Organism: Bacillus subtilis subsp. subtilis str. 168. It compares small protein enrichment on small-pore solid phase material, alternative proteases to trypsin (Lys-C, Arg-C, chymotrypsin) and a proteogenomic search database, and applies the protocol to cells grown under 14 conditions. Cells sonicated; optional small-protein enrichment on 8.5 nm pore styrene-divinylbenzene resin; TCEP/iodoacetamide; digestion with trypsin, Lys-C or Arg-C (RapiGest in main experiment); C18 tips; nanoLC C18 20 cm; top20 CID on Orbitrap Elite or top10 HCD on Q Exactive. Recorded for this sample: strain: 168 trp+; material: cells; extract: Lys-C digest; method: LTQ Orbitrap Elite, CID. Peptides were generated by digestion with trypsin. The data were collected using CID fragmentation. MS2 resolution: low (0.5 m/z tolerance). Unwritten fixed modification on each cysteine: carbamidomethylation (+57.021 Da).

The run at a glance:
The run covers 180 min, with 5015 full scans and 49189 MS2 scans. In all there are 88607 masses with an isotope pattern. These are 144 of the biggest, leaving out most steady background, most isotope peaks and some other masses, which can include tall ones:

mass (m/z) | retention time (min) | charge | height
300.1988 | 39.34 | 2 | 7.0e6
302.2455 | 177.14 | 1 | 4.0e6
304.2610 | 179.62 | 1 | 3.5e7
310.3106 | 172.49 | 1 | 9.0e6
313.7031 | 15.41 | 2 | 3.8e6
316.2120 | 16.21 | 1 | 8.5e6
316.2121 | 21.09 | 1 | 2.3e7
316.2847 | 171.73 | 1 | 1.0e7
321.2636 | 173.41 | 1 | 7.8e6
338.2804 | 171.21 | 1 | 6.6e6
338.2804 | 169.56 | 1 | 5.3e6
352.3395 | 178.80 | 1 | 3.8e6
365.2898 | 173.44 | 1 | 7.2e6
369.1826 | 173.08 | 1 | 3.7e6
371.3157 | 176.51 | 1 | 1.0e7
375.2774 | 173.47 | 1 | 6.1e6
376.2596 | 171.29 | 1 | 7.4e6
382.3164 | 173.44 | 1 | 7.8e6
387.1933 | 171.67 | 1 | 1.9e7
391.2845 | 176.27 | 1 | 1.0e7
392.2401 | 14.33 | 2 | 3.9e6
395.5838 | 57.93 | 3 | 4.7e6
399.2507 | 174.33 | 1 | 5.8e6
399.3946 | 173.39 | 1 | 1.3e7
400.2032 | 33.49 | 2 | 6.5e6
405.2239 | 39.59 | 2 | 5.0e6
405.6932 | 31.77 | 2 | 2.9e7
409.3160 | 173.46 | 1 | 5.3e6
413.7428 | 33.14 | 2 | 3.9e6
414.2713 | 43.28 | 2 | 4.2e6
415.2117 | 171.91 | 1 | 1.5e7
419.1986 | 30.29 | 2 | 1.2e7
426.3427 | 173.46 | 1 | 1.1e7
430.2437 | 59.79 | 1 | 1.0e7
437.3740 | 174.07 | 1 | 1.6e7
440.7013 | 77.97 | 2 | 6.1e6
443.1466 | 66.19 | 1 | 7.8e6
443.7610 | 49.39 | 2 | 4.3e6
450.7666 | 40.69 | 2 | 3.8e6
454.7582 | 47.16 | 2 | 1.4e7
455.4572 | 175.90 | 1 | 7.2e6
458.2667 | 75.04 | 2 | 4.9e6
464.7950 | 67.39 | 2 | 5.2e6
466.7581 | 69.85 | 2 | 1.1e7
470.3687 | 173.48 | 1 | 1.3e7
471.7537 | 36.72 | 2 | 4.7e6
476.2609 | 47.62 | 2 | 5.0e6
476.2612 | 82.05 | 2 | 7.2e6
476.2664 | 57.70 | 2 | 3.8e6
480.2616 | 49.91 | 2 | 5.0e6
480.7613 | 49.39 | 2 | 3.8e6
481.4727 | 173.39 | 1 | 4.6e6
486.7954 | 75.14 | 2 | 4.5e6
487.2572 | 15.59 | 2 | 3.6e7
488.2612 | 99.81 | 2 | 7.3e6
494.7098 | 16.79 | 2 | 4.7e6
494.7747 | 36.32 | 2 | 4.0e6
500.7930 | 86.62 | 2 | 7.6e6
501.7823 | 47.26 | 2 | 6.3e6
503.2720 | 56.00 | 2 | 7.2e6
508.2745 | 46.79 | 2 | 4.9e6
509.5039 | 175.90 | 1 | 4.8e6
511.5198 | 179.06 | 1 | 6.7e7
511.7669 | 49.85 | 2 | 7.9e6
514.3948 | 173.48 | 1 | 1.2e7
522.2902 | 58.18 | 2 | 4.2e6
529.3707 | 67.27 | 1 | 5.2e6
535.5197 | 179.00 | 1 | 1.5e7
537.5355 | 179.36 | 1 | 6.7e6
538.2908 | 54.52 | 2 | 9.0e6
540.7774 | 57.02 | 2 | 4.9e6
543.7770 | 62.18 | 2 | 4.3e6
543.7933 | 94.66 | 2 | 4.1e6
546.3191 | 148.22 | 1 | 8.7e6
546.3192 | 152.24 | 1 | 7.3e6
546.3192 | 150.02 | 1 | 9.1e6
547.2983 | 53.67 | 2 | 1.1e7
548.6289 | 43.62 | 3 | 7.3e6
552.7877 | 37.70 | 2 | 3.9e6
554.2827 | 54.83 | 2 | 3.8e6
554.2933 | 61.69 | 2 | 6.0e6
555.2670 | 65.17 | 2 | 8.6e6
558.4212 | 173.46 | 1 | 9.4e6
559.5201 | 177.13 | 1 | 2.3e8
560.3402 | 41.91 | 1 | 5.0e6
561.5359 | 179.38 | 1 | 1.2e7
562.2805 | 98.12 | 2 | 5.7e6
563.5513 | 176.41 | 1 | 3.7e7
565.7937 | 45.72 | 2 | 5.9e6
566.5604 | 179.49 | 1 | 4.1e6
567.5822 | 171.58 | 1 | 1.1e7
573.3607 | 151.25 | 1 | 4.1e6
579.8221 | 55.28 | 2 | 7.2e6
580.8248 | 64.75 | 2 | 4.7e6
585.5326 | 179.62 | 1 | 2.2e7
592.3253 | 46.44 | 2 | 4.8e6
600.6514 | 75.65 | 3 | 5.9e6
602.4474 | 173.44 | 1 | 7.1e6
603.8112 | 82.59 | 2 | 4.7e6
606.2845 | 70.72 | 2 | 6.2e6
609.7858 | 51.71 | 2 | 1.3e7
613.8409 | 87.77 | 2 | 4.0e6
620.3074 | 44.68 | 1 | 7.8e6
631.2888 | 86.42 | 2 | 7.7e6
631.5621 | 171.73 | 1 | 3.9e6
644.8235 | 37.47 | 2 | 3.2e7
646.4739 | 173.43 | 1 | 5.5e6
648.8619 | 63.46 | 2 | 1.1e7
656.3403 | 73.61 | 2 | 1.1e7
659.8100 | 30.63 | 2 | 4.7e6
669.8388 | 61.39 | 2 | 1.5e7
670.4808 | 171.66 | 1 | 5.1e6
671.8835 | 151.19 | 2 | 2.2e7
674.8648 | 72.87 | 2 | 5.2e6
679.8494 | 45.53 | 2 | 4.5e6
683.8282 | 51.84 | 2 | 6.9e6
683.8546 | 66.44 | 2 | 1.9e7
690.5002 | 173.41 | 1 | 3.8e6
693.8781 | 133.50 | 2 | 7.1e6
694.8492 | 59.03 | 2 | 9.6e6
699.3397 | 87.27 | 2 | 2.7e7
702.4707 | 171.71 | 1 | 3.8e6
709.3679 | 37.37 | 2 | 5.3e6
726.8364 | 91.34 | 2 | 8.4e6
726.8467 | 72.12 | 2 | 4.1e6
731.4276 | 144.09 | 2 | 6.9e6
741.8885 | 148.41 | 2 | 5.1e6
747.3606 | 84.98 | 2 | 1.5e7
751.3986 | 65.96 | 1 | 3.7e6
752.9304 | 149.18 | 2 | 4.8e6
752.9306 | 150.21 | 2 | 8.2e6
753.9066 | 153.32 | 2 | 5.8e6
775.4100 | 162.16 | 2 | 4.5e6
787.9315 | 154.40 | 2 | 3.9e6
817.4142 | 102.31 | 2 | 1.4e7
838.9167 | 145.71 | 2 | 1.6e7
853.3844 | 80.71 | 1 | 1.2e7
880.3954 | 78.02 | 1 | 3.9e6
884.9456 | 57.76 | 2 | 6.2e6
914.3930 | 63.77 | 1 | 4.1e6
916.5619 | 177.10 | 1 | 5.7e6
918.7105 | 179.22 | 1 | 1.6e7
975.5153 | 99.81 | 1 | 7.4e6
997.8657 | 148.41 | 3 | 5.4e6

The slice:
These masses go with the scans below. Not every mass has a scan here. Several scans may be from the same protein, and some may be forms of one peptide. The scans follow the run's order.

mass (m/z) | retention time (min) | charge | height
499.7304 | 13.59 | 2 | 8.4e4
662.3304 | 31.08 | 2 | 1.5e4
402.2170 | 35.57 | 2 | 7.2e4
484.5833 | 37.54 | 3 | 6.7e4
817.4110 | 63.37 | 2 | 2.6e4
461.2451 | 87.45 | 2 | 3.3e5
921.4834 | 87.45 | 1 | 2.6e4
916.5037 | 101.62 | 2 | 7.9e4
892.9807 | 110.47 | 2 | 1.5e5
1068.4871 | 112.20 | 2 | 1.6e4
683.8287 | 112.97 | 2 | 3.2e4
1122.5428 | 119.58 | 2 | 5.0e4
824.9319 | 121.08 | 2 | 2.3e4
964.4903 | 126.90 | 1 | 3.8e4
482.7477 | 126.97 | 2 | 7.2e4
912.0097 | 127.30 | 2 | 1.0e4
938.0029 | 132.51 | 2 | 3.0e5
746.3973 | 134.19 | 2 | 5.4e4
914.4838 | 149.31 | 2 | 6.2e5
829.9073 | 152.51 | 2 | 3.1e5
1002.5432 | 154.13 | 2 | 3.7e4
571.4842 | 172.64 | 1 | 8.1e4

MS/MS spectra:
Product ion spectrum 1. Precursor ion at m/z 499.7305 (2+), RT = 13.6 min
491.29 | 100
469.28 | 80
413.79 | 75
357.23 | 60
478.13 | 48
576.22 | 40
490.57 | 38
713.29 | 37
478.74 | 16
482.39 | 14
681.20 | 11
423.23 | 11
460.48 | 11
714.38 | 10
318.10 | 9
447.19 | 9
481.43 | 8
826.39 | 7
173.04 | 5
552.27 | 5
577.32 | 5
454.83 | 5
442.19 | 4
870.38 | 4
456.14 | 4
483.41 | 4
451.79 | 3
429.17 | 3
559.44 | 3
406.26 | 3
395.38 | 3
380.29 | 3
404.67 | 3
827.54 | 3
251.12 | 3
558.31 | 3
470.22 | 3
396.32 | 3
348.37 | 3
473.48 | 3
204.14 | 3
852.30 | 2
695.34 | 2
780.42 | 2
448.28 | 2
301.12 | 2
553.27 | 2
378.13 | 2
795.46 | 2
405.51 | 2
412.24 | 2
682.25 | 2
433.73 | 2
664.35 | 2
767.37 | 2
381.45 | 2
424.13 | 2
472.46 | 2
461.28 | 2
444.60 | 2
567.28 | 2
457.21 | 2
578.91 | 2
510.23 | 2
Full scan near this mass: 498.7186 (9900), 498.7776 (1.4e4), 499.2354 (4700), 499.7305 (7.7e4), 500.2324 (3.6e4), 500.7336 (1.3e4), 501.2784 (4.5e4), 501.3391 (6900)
Peak labels: 204.14 = y2; 318.10 = y3; 447.19 = y4; 576.22 = y5; 713.29 = y6; 357.23 = y6++; 826.39 = y7; 413.79 = y7++; 173.04 = b1; 423.23 = b3; 552.27 = b4; 681.20 = b5; 852.30 = b7; 301.12 = y3-NH3; 429.17 = y4-H2O; 558.31 = y5-H2O; 695.34 = y6-H2O; 490.57 = precursor-H2O++; 424.13 = b3 M+1; 448.28 = y4 M+1; 553.27 = b4 M+1; 577.32 = y5 M+1; 682.25 = b5 M+1; 714.38 = y6 M+1; 827.54 = y7 M+1
Best match: [Carbamyl]-EIHEENGK (85%); or none of these (15%)
Source protein: Thioredoxin reductase (trxB, P80880)

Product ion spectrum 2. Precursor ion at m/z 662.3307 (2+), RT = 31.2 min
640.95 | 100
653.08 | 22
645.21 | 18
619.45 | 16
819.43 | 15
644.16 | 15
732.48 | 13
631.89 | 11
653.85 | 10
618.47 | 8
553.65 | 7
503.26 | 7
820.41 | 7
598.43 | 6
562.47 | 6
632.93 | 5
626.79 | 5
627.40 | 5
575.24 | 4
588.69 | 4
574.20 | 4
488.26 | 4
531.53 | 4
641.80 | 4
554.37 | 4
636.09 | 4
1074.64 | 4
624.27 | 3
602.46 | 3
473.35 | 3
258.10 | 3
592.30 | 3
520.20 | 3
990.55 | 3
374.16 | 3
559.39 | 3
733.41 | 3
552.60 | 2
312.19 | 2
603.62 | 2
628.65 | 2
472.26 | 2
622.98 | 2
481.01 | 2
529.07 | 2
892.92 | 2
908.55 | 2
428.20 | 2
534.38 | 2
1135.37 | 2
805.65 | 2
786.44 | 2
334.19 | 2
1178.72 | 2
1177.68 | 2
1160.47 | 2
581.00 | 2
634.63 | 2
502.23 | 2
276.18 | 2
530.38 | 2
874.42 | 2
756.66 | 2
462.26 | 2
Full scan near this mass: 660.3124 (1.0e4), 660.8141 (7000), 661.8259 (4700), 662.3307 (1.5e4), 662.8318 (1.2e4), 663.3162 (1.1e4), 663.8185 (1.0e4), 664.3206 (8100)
Peak labels: 374.16 = y3; 503.26 = y4; 732.48 = y7; 819.43 = y8; 990.55 = y9; 592.30 = b5; 258.10 = y2-NH3; 488.26 = b4-NH3; 575.24 = b5-NH3; 653.08 = precursor-H2O++; 820.41 = y8 M+1
Best match: FGEK[Carbamyl]SGTAEVQK (90%)
Source protein: Uncharacterized protein YtmB (ytmB, O34365)

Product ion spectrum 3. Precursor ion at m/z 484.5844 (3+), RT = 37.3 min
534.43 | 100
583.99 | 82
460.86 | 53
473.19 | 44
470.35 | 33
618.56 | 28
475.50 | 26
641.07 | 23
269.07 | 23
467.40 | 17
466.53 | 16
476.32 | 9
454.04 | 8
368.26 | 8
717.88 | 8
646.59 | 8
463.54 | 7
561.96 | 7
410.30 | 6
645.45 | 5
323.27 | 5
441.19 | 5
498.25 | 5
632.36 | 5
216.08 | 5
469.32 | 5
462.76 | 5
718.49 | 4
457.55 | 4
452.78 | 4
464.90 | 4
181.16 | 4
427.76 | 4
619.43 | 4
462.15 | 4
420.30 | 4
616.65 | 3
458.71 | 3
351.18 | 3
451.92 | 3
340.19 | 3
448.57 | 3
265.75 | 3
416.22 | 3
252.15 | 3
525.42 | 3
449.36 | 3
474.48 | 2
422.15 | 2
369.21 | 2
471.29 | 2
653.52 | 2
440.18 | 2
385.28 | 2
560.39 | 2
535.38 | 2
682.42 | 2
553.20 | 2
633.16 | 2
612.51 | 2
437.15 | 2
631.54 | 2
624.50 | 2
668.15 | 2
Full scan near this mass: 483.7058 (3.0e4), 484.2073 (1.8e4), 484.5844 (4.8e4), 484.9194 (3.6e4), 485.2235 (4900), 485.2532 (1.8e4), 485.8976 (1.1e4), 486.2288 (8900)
Peak labels: 416.22 = y3; 460.86 = y7++; 534.43 = y8++; 583.99 = y9++; 641.07 = y10++; 385.28 = b3; 269.07 = b2-NH3
Best match: K[Carbamyl]NVFTCENIRK (70%); or [Carbamyl]-KNVFTCENIRK (15%)
Source protein: Isochorismatase (dhbB, P45743)

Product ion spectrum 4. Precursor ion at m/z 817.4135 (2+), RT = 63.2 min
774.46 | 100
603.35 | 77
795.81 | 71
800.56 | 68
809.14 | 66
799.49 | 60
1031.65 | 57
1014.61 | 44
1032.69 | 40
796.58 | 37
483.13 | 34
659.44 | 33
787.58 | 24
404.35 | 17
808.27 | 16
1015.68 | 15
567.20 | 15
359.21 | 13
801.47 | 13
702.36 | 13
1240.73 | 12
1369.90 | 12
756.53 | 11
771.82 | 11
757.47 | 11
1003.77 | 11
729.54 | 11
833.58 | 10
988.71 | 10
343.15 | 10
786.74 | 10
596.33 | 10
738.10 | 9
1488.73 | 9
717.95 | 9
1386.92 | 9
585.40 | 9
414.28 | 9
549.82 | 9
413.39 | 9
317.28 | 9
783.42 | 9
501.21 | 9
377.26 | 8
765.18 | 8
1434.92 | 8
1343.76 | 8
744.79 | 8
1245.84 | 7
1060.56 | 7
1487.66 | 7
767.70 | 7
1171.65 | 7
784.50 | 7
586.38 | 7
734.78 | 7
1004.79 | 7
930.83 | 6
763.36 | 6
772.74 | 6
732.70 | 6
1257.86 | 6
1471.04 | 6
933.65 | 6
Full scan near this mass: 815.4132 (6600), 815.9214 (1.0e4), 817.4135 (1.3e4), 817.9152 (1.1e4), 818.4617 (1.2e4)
Peak labels: 377.26 = y3; 603.35 = y5; 833.58 = y7; 1060.56 = y9; 1434.92 = y12; 717.95 = y12++; 702.36 = b5; 1031.65 = b8; 1257.86 = b10; 1386.92 = b11; 1487.66 = b12; 359.21 = y3-H2O; 585.40 = y5-H2O; 1171.65 = y10-NH3; 783.42 = b6-H2O; 1014.61 = b8-NH3; 1240.73 = b10-NH3; 808.27 = precursor-H2O++; 1015.68 = b8-NH3 M+1; 1032.69 = b8 M+1
Best match: [Carbamyl]-RFVQQVTEPEETK (70%); or none of these (30%)
Source protein: Methionine import ATP-binding protein MetN (metN, O32169), if the peptide is right

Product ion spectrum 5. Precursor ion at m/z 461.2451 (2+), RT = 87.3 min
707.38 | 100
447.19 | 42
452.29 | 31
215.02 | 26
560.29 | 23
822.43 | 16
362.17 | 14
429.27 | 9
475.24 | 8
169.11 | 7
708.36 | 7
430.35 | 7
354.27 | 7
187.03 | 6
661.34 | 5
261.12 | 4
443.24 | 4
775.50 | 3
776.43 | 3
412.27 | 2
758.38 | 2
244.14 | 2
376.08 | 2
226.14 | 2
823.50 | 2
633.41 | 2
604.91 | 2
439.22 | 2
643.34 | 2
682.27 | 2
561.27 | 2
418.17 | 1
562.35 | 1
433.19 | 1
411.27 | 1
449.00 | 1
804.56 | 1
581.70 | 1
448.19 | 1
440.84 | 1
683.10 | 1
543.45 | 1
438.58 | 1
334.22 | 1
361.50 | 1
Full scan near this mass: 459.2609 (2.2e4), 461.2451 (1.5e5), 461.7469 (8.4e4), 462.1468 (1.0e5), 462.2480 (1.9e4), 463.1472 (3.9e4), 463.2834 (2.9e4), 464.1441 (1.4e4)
Peak labels: 261.12 = y2; 447.19 = y3; 560.29 = y4; 707.38 = y5; 354.27 = y5++; 822.43 = y6; 215.02 = b2; 362.17 = b3; 475.24 = b4; 661.34 = b5; 775.50 = b6; 244.14 = y2-NH3; 429.27 = y3-H2O; 758.38 = b6-NH3; 187.03 = a2; 452.29 = precursor-H2O++; 448.19 = y3 M+1; 561.27 = y4 M+1; 708.36 = y5 M+1; 823.50 = y6 M+1
Best match: VDFLWNK (99%)
Source protein: Thioredoxin reductase (trxB, P80880)

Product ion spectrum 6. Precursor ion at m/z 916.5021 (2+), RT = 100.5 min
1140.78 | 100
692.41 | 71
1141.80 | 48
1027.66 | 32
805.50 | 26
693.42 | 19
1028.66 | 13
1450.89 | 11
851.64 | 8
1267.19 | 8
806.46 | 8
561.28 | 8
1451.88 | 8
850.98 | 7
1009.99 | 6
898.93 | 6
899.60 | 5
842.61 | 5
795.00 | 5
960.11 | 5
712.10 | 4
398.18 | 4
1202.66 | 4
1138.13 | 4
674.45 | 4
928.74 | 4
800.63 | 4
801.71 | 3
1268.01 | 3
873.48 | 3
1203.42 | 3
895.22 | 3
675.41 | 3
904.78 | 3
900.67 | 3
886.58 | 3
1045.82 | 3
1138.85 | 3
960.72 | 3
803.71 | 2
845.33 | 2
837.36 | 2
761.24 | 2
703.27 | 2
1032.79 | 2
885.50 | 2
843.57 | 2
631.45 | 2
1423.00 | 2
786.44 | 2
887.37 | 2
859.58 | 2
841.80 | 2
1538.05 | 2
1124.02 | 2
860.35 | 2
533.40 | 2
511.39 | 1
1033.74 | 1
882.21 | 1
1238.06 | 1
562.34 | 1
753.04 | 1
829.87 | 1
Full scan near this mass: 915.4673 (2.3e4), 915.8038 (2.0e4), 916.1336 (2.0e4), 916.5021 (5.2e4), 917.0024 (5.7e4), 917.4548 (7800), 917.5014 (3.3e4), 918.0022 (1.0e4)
Peak labels: 692.41 = y6; 805.50 = y7; 1032.79 = y9; 803.71 = y14++; 800.63 = b7; 928.74 = b8; 1027.66 = b9; 1140.78 = b10; 674.45 = y6-H2O; 886.58 = y8-H2O; 693.42 = y6 M+1; 806.46 = y7 M+1; 1028.66 = b9 M+1; 1033.74 = y9 M+1; 1141.80 = b10 M+1
Best match: LLTTRSQQVLPNADYL (99%)
Source protein: Isochorismatase (dhbB, P45743)

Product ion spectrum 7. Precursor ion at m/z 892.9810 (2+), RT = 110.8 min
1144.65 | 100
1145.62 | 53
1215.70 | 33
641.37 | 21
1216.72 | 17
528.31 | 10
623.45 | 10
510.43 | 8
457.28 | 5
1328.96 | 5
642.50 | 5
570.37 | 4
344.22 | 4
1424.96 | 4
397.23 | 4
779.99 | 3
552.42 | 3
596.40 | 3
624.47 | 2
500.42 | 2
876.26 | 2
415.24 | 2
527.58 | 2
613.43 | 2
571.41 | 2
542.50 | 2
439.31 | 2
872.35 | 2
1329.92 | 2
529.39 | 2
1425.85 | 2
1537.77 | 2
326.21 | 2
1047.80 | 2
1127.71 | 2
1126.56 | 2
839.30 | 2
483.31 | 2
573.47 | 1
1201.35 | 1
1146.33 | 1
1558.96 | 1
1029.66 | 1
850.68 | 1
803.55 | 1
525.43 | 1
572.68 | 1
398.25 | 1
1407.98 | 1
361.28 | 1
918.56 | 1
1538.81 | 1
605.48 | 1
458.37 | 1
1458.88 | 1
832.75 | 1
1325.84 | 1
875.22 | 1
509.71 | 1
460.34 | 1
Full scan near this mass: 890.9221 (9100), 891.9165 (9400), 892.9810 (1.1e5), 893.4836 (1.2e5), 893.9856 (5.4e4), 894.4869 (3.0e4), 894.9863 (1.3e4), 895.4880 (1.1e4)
Peak labels: 1144.65 = y10; 1215.70 = y11; 1328.96 = y12; 779.99 = y14++; 457.28 = b4; 570.37 = b5; 641.37 = b6; 1424.96 = b13; 344.22 = y3-NH3; 552.42 = b5-H2O; 623.45 = b6-H2O; 613.43 = a6; 458.37 = b4 M+1; 571.41 = b5 M+1; 624.47 = b6-H2O M+1; 642.50 = b6 M+1; 1145.62 = y10 M+1; 1216.72 = y11 M+1; 1329.92 = y12 M+1; 1425.85 = b13 M+1
Best match: IITELAPEDDDLVLTK (99%)
Source protein: Isochorismatase (dhbB, P45743)

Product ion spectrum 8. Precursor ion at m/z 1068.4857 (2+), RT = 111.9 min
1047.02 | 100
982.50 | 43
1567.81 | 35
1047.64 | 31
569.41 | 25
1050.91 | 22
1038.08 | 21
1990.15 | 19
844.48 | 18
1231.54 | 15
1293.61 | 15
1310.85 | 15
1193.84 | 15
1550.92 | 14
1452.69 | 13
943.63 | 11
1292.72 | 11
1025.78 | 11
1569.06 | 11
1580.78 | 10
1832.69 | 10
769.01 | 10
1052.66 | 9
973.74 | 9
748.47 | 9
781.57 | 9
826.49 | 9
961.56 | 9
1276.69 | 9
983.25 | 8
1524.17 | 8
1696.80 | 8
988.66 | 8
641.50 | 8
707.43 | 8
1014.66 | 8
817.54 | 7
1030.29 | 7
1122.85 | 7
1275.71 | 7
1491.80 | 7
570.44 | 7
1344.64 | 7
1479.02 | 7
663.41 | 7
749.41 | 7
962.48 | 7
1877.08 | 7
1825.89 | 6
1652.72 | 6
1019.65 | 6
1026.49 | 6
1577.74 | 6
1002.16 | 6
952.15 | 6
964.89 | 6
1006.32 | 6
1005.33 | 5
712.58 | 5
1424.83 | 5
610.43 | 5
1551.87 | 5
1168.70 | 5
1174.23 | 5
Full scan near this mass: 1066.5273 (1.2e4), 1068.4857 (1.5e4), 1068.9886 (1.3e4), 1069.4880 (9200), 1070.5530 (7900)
Peak labels: 569.41 = y5; 844.48 = y7; 943.63 = y8; 1014.66 = y9; 1580.78 = y14; 982.50 = y18++; 712.58 = b7; 1292.72 = b12; 1452.69 = b13; 1567.81 = b14; 826.49 = y7-H2O; 973.74 = y18-H2O++; 781.57 = b8-H2O; 1275.71 = b12-NH3; 1825.89 = b17-NH3; 570.44 = y5 M+1
Best match: [Carbamyl]-ELGGRGVSYCAVCDGAFFK (85%); or none of these (15%)
Source protein: Thioredoxin reductase (trxB, P80880)

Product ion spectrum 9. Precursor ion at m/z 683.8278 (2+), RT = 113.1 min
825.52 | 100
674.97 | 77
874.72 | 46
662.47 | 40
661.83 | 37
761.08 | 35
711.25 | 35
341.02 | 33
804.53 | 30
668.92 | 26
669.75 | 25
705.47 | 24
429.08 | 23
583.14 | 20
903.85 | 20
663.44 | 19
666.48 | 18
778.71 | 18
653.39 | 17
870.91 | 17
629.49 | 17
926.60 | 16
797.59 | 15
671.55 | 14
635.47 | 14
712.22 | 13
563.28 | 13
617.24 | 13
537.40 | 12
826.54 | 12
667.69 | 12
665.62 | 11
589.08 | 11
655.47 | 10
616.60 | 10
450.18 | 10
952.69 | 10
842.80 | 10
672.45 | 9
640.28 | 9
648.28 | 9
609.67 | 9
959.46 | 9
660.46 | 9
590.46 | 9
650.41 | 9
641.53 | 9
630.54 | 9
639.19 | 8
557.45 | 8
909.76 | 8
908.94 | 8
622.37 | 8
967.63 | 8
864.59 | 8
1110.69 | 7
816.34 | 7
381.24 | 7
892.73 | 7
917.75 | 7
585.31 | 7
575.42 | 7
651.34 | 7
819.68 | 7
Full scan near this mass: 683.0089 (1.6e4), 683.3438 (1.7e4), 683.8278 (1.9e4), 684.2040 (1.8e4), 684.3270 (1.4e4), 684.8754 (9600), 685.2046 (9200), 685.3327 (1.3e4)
Peak labels: 590.46 = y5; 705.47 = y6; 804.53 = y7; 917.75 = y8; 450.18 = b3; 563.28 = b4; 662.47 = b5; 864.59 = b7; 959.46 = b8-H2O; 674.97 = precursor-H2O++; 663.44 = b5 M+1
Best match: [Carbamyl]-YNELVDSLNEK (90%)
Source protein: Flagellar hook-associated protein 2 (fliD, P39738)

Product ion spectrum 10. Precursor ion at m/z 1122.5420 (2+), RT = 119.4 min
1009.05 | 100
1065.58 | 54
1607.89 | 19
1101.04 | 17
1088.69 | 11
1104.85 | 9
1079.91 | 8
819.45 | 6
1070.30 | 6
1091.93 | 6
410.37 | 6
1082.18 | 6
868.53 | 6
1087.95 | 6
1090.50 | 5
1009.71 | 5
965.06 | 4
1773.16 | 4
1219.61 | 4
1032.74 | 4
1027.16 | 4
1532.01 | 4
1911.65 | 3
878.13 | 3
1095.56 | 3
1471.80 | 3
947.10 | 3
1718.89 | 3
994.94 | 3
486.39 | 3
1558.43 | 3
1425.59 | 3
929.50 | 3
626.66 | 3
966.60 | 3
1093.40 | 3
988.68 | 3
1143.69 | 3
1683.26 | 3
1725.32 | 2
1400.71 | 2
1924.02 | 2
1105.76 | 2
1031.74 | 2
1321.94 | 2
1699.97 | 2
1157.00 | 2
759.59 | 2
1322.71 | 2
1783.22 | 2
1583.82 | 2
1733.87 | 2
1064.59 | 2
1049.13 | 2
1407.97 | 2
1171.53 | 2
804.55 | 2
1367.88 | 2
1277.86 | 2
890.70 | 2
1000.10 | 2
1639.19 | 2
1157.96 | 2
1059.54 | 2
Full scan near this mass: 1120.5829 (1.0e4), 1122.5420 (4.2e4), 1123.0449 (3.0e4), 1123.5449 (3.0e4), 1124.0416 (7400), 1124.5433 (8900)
Peak labels: 486.39 = y4; 819.45 = y7; 1088.69 = y10; 1219.61 = y11; 1607.89 = y14; 868.53 = y15++; 1009.05 = y18++; 1065.58 = y19++; 1718.89 = y15-NH3
Best match: [Carbamyl]-AIPAIQPYQMPTASDMPQNK (40%); or none of these (60%)
Source protein: Isochorismatase (dhbB, P45743), if the peptide is right

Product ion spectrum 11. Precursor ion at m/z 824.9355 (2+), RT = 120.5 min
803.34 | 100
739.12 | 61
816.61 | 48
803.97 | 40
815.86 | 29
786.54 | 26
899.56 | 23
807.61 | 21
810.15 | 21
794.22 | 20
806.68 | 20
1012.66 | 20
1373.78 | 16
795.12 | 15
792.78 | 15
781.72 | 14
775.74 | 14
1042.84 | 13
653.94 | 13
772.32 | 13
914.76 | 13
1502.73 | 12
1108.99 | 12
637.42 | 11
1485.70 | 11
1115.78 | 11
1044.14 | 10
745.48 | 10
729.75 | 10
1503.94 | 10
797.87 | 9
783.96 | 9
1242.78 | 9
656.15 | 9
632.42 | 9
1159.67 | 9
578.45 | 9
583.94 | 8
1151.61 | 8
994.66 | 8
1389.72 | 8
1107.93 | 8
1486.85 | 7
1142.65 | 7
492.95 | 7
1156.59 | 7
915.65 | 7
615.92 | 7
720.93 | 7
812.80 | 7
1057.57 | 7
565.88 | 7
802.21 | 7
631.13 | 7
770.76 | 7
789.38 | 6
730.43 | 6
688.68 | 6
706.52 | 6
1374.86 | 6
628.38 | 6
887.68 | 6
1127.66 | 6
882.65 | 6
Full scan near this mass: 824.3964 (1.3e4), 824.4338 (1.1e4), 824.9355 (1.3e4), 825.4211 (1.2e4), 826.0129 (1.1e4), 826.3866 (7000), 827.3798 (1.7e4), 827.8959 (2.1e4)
Peak labels: 637.42 = y5; 739.12 = y12++; 899.56 = b7; 1012.66 = b8; 1159.67 = b9; 1373.78 = b11; 1502.73 = b12; 882.65 = b7-NH3; 994.66 = b8-H2O; 1142.65 = b9-NH3; 1242.78 = b10-H2O; 1485.70 = b12-NH3; 628.38 = a5; 815.86 = precursor-H2O++; 1374.86 = b11 M+1; 1486.85 = b12-NH3 M+1
Best match: [Carbamyl]-EVRIDENIFTLEK (70%); or none of these (30%)
Source protein: Uncharacterized protein YtmB (ytmB, O34365), if the peptide is right

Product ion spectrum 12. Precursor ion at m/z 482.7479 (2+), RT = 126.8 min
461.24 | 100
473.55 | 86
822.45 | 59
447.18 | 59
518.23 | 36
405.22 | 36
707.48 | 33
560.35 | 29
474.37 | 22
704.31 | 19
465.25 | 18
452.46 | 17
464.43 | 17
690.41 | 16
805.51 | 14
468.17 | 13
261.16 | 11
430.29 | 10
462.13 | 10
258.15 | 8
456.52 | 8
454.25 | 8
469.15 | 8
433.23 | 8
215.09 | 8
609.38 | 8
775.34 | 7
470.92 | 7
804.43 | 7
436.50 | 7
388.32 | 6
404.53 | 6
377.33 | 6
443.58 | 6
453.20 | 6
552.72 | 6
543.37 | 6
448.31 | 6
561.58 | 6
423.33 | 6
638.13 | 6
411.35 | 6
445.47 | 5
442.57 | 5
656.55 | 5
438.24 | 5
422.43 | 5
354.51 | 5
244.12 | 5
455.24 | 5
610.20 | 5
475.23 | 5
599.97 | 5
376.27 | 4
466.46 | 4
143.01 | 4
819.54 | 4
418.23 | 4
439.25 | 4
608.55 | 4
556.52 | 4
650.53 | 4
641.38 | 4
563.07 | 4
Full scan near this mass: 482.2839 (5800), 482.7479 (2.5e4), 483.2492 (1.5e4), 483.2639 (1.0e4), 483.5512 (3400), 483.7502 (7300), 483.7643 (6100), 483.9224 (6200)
Relative to scan 5, the neutral mass is about 43.01 Da heavier. The peaks in common include that scan's y2, y3, y4, y5 and y6. Moved by the same mass: that scan's b2 to 258.15, b3 to 405.22, b4 to 518.23, b5 to 704.31.
Peak labels: 261.16 = y2; 447.18 = y3; 560.35 = y4; 707.48 = y5; 822.45 = y6; 258.15 = b2; 405.22 = b3; 518.23 = b4; 704.31 = b5; 244.12 = y2-NH3; 430.29 = y3-NH3; 543.37 = y4-NH3; 690.41 = y5-NH3; 804.43 = y6-H2O; 805.51 = y6-NH3; 473.55 = precursor-H2O++; 448.31 = y3 M+1
Best match: [Carbamyl]-VDFLWNK (90%)
Source protein: Thioredoxin reductase (trxB, P80880)

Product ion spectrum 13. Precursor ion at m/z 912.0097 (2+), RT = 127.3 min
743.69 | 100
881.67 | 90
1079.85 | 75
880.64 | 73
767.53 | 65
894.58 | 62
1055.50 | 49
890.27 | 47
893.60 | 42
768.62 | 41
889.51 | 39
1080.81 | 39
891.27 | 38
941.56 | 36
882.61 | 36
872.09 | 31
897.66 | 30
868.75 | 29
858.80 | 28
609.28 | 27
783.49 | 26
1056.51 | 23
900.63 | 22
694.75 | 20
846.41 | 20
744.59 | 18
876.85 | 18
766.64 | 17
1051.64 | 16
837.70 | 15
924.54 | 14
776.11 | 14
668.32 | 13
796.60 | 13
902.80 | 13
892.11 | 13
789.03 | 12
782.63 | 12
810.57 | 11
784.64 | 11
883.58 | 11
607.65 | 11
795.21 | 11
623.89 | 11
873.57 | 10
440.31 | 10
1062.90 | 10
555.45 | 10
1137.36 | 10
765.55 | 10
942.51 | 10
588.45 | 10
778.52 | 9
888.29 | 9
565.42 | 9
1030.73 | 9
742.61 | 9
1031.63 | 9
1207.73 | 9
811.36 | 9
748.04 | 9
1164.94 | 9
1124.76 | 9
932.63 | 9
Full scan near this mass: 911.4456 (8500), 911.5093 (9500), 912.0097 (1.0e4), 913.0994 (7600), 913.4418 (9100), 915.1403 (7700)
Peak labels: none made
Best match: no reliable match

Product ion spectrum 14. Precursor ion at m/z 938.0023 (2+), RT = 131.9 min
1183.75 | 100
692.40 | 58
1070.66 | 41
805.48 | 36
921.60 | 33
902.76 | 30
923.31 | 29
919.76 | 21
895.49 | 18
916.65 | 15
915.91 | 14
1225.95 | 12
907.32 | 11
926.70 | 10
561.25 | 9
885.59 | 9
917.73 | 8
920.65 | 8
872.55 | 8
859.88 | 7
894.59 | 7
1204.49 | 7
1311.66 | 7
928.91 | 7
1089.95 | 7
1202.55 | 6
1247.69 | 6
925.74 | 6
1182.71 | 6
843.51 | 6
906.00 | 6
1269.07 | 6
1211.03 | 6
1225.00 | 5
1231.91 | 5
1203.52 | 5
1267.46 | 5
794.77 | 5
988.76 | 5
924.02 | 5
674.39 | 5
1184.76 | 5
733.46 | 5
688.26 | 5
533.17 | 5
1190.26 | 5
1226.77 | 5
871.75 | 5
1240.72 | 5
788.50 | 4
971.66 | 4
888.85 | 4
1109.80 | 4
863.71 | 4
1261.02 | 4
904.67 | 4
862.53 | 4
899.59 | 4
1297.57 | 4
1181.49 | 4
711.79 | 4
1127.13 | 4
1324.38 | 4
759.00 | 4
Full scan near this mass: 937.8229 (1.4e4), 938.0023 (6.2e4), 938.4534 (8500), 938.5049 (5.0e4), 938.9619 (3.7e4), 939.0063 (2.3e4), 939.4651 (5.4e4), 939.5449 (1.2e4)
Relative to scan 6, this peptide measures about 43.00 Da heavier. The peaks in common include scan 6's y6 and y7. Moved by the same mass: that scan's b7 to 843.51, b8 to 971.66, b9 to 1070.66, b10 to 1183.75.
Peak labels: 692.40 = y6; 805.48 = y7; 904.67 = y8; 1247.69 = y11; 843.51 = b7; 971.66 = b8; 1070.66 = b9; 1183.75 = b10; 674.39 = y6-H2O; 788.50 = y7-NH3; 1184.76 = b10 M+1
Best match: [Carbamyl]-LLTTRSQQVLPNADYL (85%); or none of these (15%)
Source protein: Isochorismatase (dhbB, P45743)

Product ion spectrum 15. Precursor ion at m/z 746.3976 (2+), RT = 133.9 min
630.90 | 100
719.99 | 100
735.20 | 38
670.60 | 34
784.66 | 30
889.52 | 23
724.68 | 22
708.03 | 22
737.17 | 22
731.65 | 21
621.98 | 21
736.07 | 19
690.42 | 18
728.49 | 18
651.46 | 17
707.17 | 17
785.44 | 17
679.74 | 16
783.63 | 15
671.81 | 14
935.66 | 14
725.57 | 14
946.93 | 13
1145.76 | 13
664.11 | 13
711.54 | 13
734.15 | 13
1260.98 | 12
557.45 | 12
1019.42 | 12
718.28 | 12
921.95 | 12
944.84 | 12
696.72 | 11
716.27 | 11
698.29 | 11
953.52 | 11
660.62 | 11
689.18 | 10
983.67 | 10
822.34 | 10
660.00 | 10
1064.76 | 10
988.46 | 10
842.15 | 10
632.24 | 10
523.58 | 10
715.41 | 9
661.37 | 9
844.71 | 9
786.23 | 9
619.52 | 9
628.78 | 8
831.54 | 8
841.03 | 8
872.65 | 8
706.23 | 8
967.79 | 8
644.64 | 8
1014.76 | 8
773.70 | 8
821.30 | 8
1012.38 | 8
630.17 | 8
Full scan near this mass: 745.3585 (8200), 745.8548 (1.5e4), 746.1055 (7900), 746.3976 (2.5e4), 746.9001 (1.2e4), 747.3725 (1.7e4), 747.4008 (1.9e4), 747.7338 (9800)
Peak labels: none made
Best match: no confident match

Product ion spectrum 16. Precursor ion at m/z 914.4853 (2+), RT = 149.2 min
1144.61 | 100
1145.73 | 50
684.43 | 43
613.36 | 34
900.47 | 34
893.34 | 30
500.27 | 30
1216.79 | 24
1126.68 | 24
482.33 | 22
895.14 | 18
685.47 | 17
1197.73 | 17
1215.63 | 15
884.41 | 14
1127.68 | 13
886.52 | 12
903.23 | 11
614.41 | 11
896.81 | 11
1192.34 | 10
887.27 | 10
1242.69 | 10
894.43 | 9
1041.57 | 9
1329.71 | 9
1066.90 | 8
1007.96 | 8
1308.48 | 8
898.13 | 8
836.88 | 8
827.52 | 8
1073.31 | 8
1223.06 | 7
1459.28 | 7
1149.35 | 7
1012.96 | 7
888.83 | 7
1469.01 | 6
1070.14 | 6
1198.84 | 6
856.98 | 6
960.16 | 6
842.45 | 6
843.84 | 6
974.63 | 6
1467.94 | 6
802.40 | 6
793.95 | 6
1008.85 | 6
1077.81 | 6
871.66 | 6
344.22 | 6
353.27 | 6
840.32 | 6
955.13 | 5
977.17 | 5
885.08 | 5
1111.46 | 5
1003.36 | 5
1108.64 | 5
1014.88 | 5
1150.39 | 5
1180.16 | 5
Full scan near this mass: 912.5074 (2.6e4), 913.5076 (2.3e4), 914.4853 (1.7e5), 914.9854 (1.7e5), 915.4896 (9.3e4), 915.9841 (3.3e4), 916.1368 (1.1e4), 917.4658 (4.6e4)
Peak labels: 1144.61 = y10; 1215.63 = y11; 500.27 = b4; 613.36 = b5; 684.43 = b6; 344.22 = y3-NH3; 900.47 = y8-H2O; 353.27 = b3-H2O; 482.33 = b4-H2O; 614.41 = b5 M+1; 685.47 = b6 M+1; 1145.73 = y10 M+1
Best match: [Carbamyl]-IITELAPEDDDLVLTK (40%); or none of these (60%)
Source protein: Isochorismatase (dhbB, P45743), if the peptide is right

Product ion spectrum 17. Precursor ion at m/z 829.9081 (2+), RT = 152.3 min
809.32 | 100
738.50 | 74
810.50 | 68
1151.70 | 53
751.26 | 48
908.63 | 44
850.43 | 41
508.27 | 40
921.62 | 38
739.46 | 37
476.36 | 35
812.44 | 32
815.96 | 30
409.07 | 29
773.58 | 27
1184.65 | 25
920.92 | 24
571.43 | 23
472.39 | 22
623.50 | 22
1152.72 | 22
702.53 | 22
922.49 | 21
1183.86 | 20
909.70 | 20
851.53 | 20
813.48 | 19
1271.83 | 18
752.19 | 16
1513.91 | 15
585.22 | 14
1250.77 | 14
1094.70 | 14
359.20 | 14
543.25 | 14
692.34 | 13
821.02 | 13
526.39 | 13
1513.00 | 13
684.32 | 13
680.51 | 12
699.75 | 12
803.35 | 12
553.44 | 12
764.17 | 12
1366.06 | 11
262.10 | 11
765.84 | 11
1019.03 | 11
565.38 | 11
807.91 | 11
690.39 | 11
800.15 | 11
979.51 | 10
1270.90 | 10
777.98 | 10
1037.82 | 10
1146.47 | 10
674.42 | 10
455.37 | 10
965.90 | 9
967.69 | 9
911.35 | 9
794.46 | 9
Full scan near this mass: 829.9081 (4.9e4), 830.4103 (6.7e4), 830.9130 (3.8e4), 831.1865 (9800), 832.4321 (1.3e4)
Peak labels: 476.36 = y4; 623.50 = y5; 738.50 = y6; 809.32 = y7; 908.63 = y8; 979.51 = y9; 1094.70 = y10; 1151.70 = y11; 1250.77 = y12; 699.75 = y13++; 262.10 = b2; 409.07 = b3; 508.27 = b4; 565.38 = b5; 680.51 = b6; 751.26 = b7; 850.43 = b8; 921.62 = b9; 1513.00 = b14; 821.02 = precursor-H2O++; 739.46 = y6 M+1; 752.19 = b7 M+1; 851.53 = b8 M+1; 909.70 = y8 M+1; 922.49 = b9 M+1; 1152.72 = y11 M+1
Best match: [Carbamyl]-AFFVGDAVADFSLEK (90%)
Source protein: Isochorismatase (dhbB, P45743)

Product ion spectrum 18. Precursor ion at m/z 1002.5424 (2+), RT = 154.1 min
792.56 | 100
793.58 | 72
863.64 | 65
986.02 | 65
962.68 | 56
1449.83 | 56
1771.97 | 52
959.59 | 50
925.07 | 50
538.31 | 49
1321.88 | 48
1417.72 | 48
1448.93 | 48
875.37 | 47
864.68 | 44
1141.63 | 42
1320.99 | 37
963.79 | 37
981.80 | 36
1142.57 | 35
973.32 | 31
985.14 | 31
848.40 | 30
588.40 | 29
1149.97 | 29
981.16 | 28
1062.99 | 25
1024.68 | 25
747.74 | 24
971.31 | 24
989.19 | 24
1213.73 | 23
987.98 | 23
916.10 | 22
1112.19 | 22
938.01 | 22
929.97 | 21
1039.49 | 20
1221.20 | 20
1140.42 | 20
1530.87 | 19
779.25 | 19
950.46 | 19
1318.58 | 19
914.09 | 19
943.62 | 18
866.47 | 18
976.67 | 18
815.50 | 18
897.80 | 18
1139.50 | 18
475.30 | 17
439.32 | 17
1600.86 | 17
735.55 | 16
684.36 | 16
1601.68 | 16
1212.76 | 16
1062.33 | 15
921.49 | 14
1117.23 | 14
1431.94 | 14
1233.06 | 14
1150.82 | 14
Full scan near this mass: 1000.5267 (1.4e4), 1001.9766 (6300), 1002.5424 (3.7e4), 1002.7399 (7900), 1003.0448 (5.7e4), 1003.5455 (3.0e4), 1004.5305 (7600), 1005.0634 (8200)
Peak labels: 475.30 = y5; 588.40 = y6; 735.55 = y7; 792.56 = y8; 863.64 = y9; 962.68 = y10; 1320.99 = y14; 1448.93 = y16; 875.37 = y19++; 684.36 = b7; 943.62 = b10; 1141.63 = b12; 1212.76 = b13; 1600.86 = b17; 1431.94 = y16-NH3; 1530.87 = y17-NH3; 439.32 = b4-H2O; 538.31 = b5-H2O; 1024.68 = b11-H2O; 864.68 = y9 M+1; 963.79 = y10 M+1; 1142.57 = b12 M+1; 1601.68 = b17 M+1
Best match: [Carbamyl]-LVNSVGAGDSVVAGFLAGISK (85%); or none of these (15%)
Source protein: 1-phosphofructokinase (fruK, O31714)

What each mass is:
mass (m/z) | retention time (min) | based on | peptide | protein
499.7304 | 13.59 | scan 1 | [Carbamyl]-EIHEENGK | trxB
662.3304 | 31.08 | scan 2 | FGEK[Carbamyl]SGTAEVQK | ytmB
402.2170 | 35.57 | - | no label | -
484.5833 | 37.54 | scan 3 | K[Carbamyl]NVFTCENIRK (site uncertain) | dhbB
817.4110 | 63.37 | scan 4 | [Carbamyl]-RFVQQVTEPEETK (uncertain) | metN, if the peptide is right
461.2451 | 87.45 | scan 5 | VDFLWNK | trxB
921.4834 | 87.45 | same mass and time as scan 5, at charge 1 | VDFLWNK | trxB
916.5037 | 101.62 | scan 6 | LLTTRSQQVLPNADYL | dhbB
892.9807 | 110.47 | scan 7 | IITELAPEDDDLVLTK | dhbB
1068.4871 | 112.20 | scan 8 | [Carbamyl]-ELGGRGVSYCAVCDGAFFK | trxB
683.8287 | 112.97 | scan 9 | [Carbamyl]-YNELVDSLNEK | fliD
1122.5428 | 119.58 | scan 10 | [Carbamyl]-AIPAIQPYQMPTASDMPQNK (only a guess) | dhbB, if the peptide is right
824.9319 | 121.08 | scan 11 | [Carbamyl]-EVRIDENIFTLEK (uncertain) | ytmB, if the peptide is right
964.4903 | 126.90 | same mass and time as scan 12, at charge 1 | [Carbamyl]-VDFLWNK | trxB
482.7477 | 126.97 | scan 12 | [Carbamyl]-VDFLWNK | trxB
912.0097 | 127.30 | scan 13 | no label | -
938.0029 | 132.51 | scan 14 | [Carbamyl]-LLTTRSQQVLPNADYL | dhbB
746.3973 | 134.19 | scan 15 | no label | -
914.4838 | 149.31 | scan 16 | [Carbamyl]-IITELAPEDDDLVLTK (only a guess) | dhbB, if the peptide is right
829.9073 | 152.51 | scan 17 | [Carbamyl]-AFFVGDAVADFSLEK | dhbB
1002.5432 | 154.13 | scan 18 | [Carbamyl]-LVNSVGAGDSVVAGFLAGISK | fruK
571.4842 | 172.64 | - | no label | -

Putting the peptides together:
- Scans 1, 5, 8 and 12: 3 peptides of Thioredoxin reductase (trxB, P80880). These scans cover residues 126-144, 196-202 and 206-213 of its 316 residues.
- Scans 3, 6, 7, 14 and 17: 4 peptides of Isochorismatase (dhbB, P45743). These scans cover residues 108-123, 171-185, 227-237 and 297-312 of its 312 residues. Scans 10 and 16 may belong here too.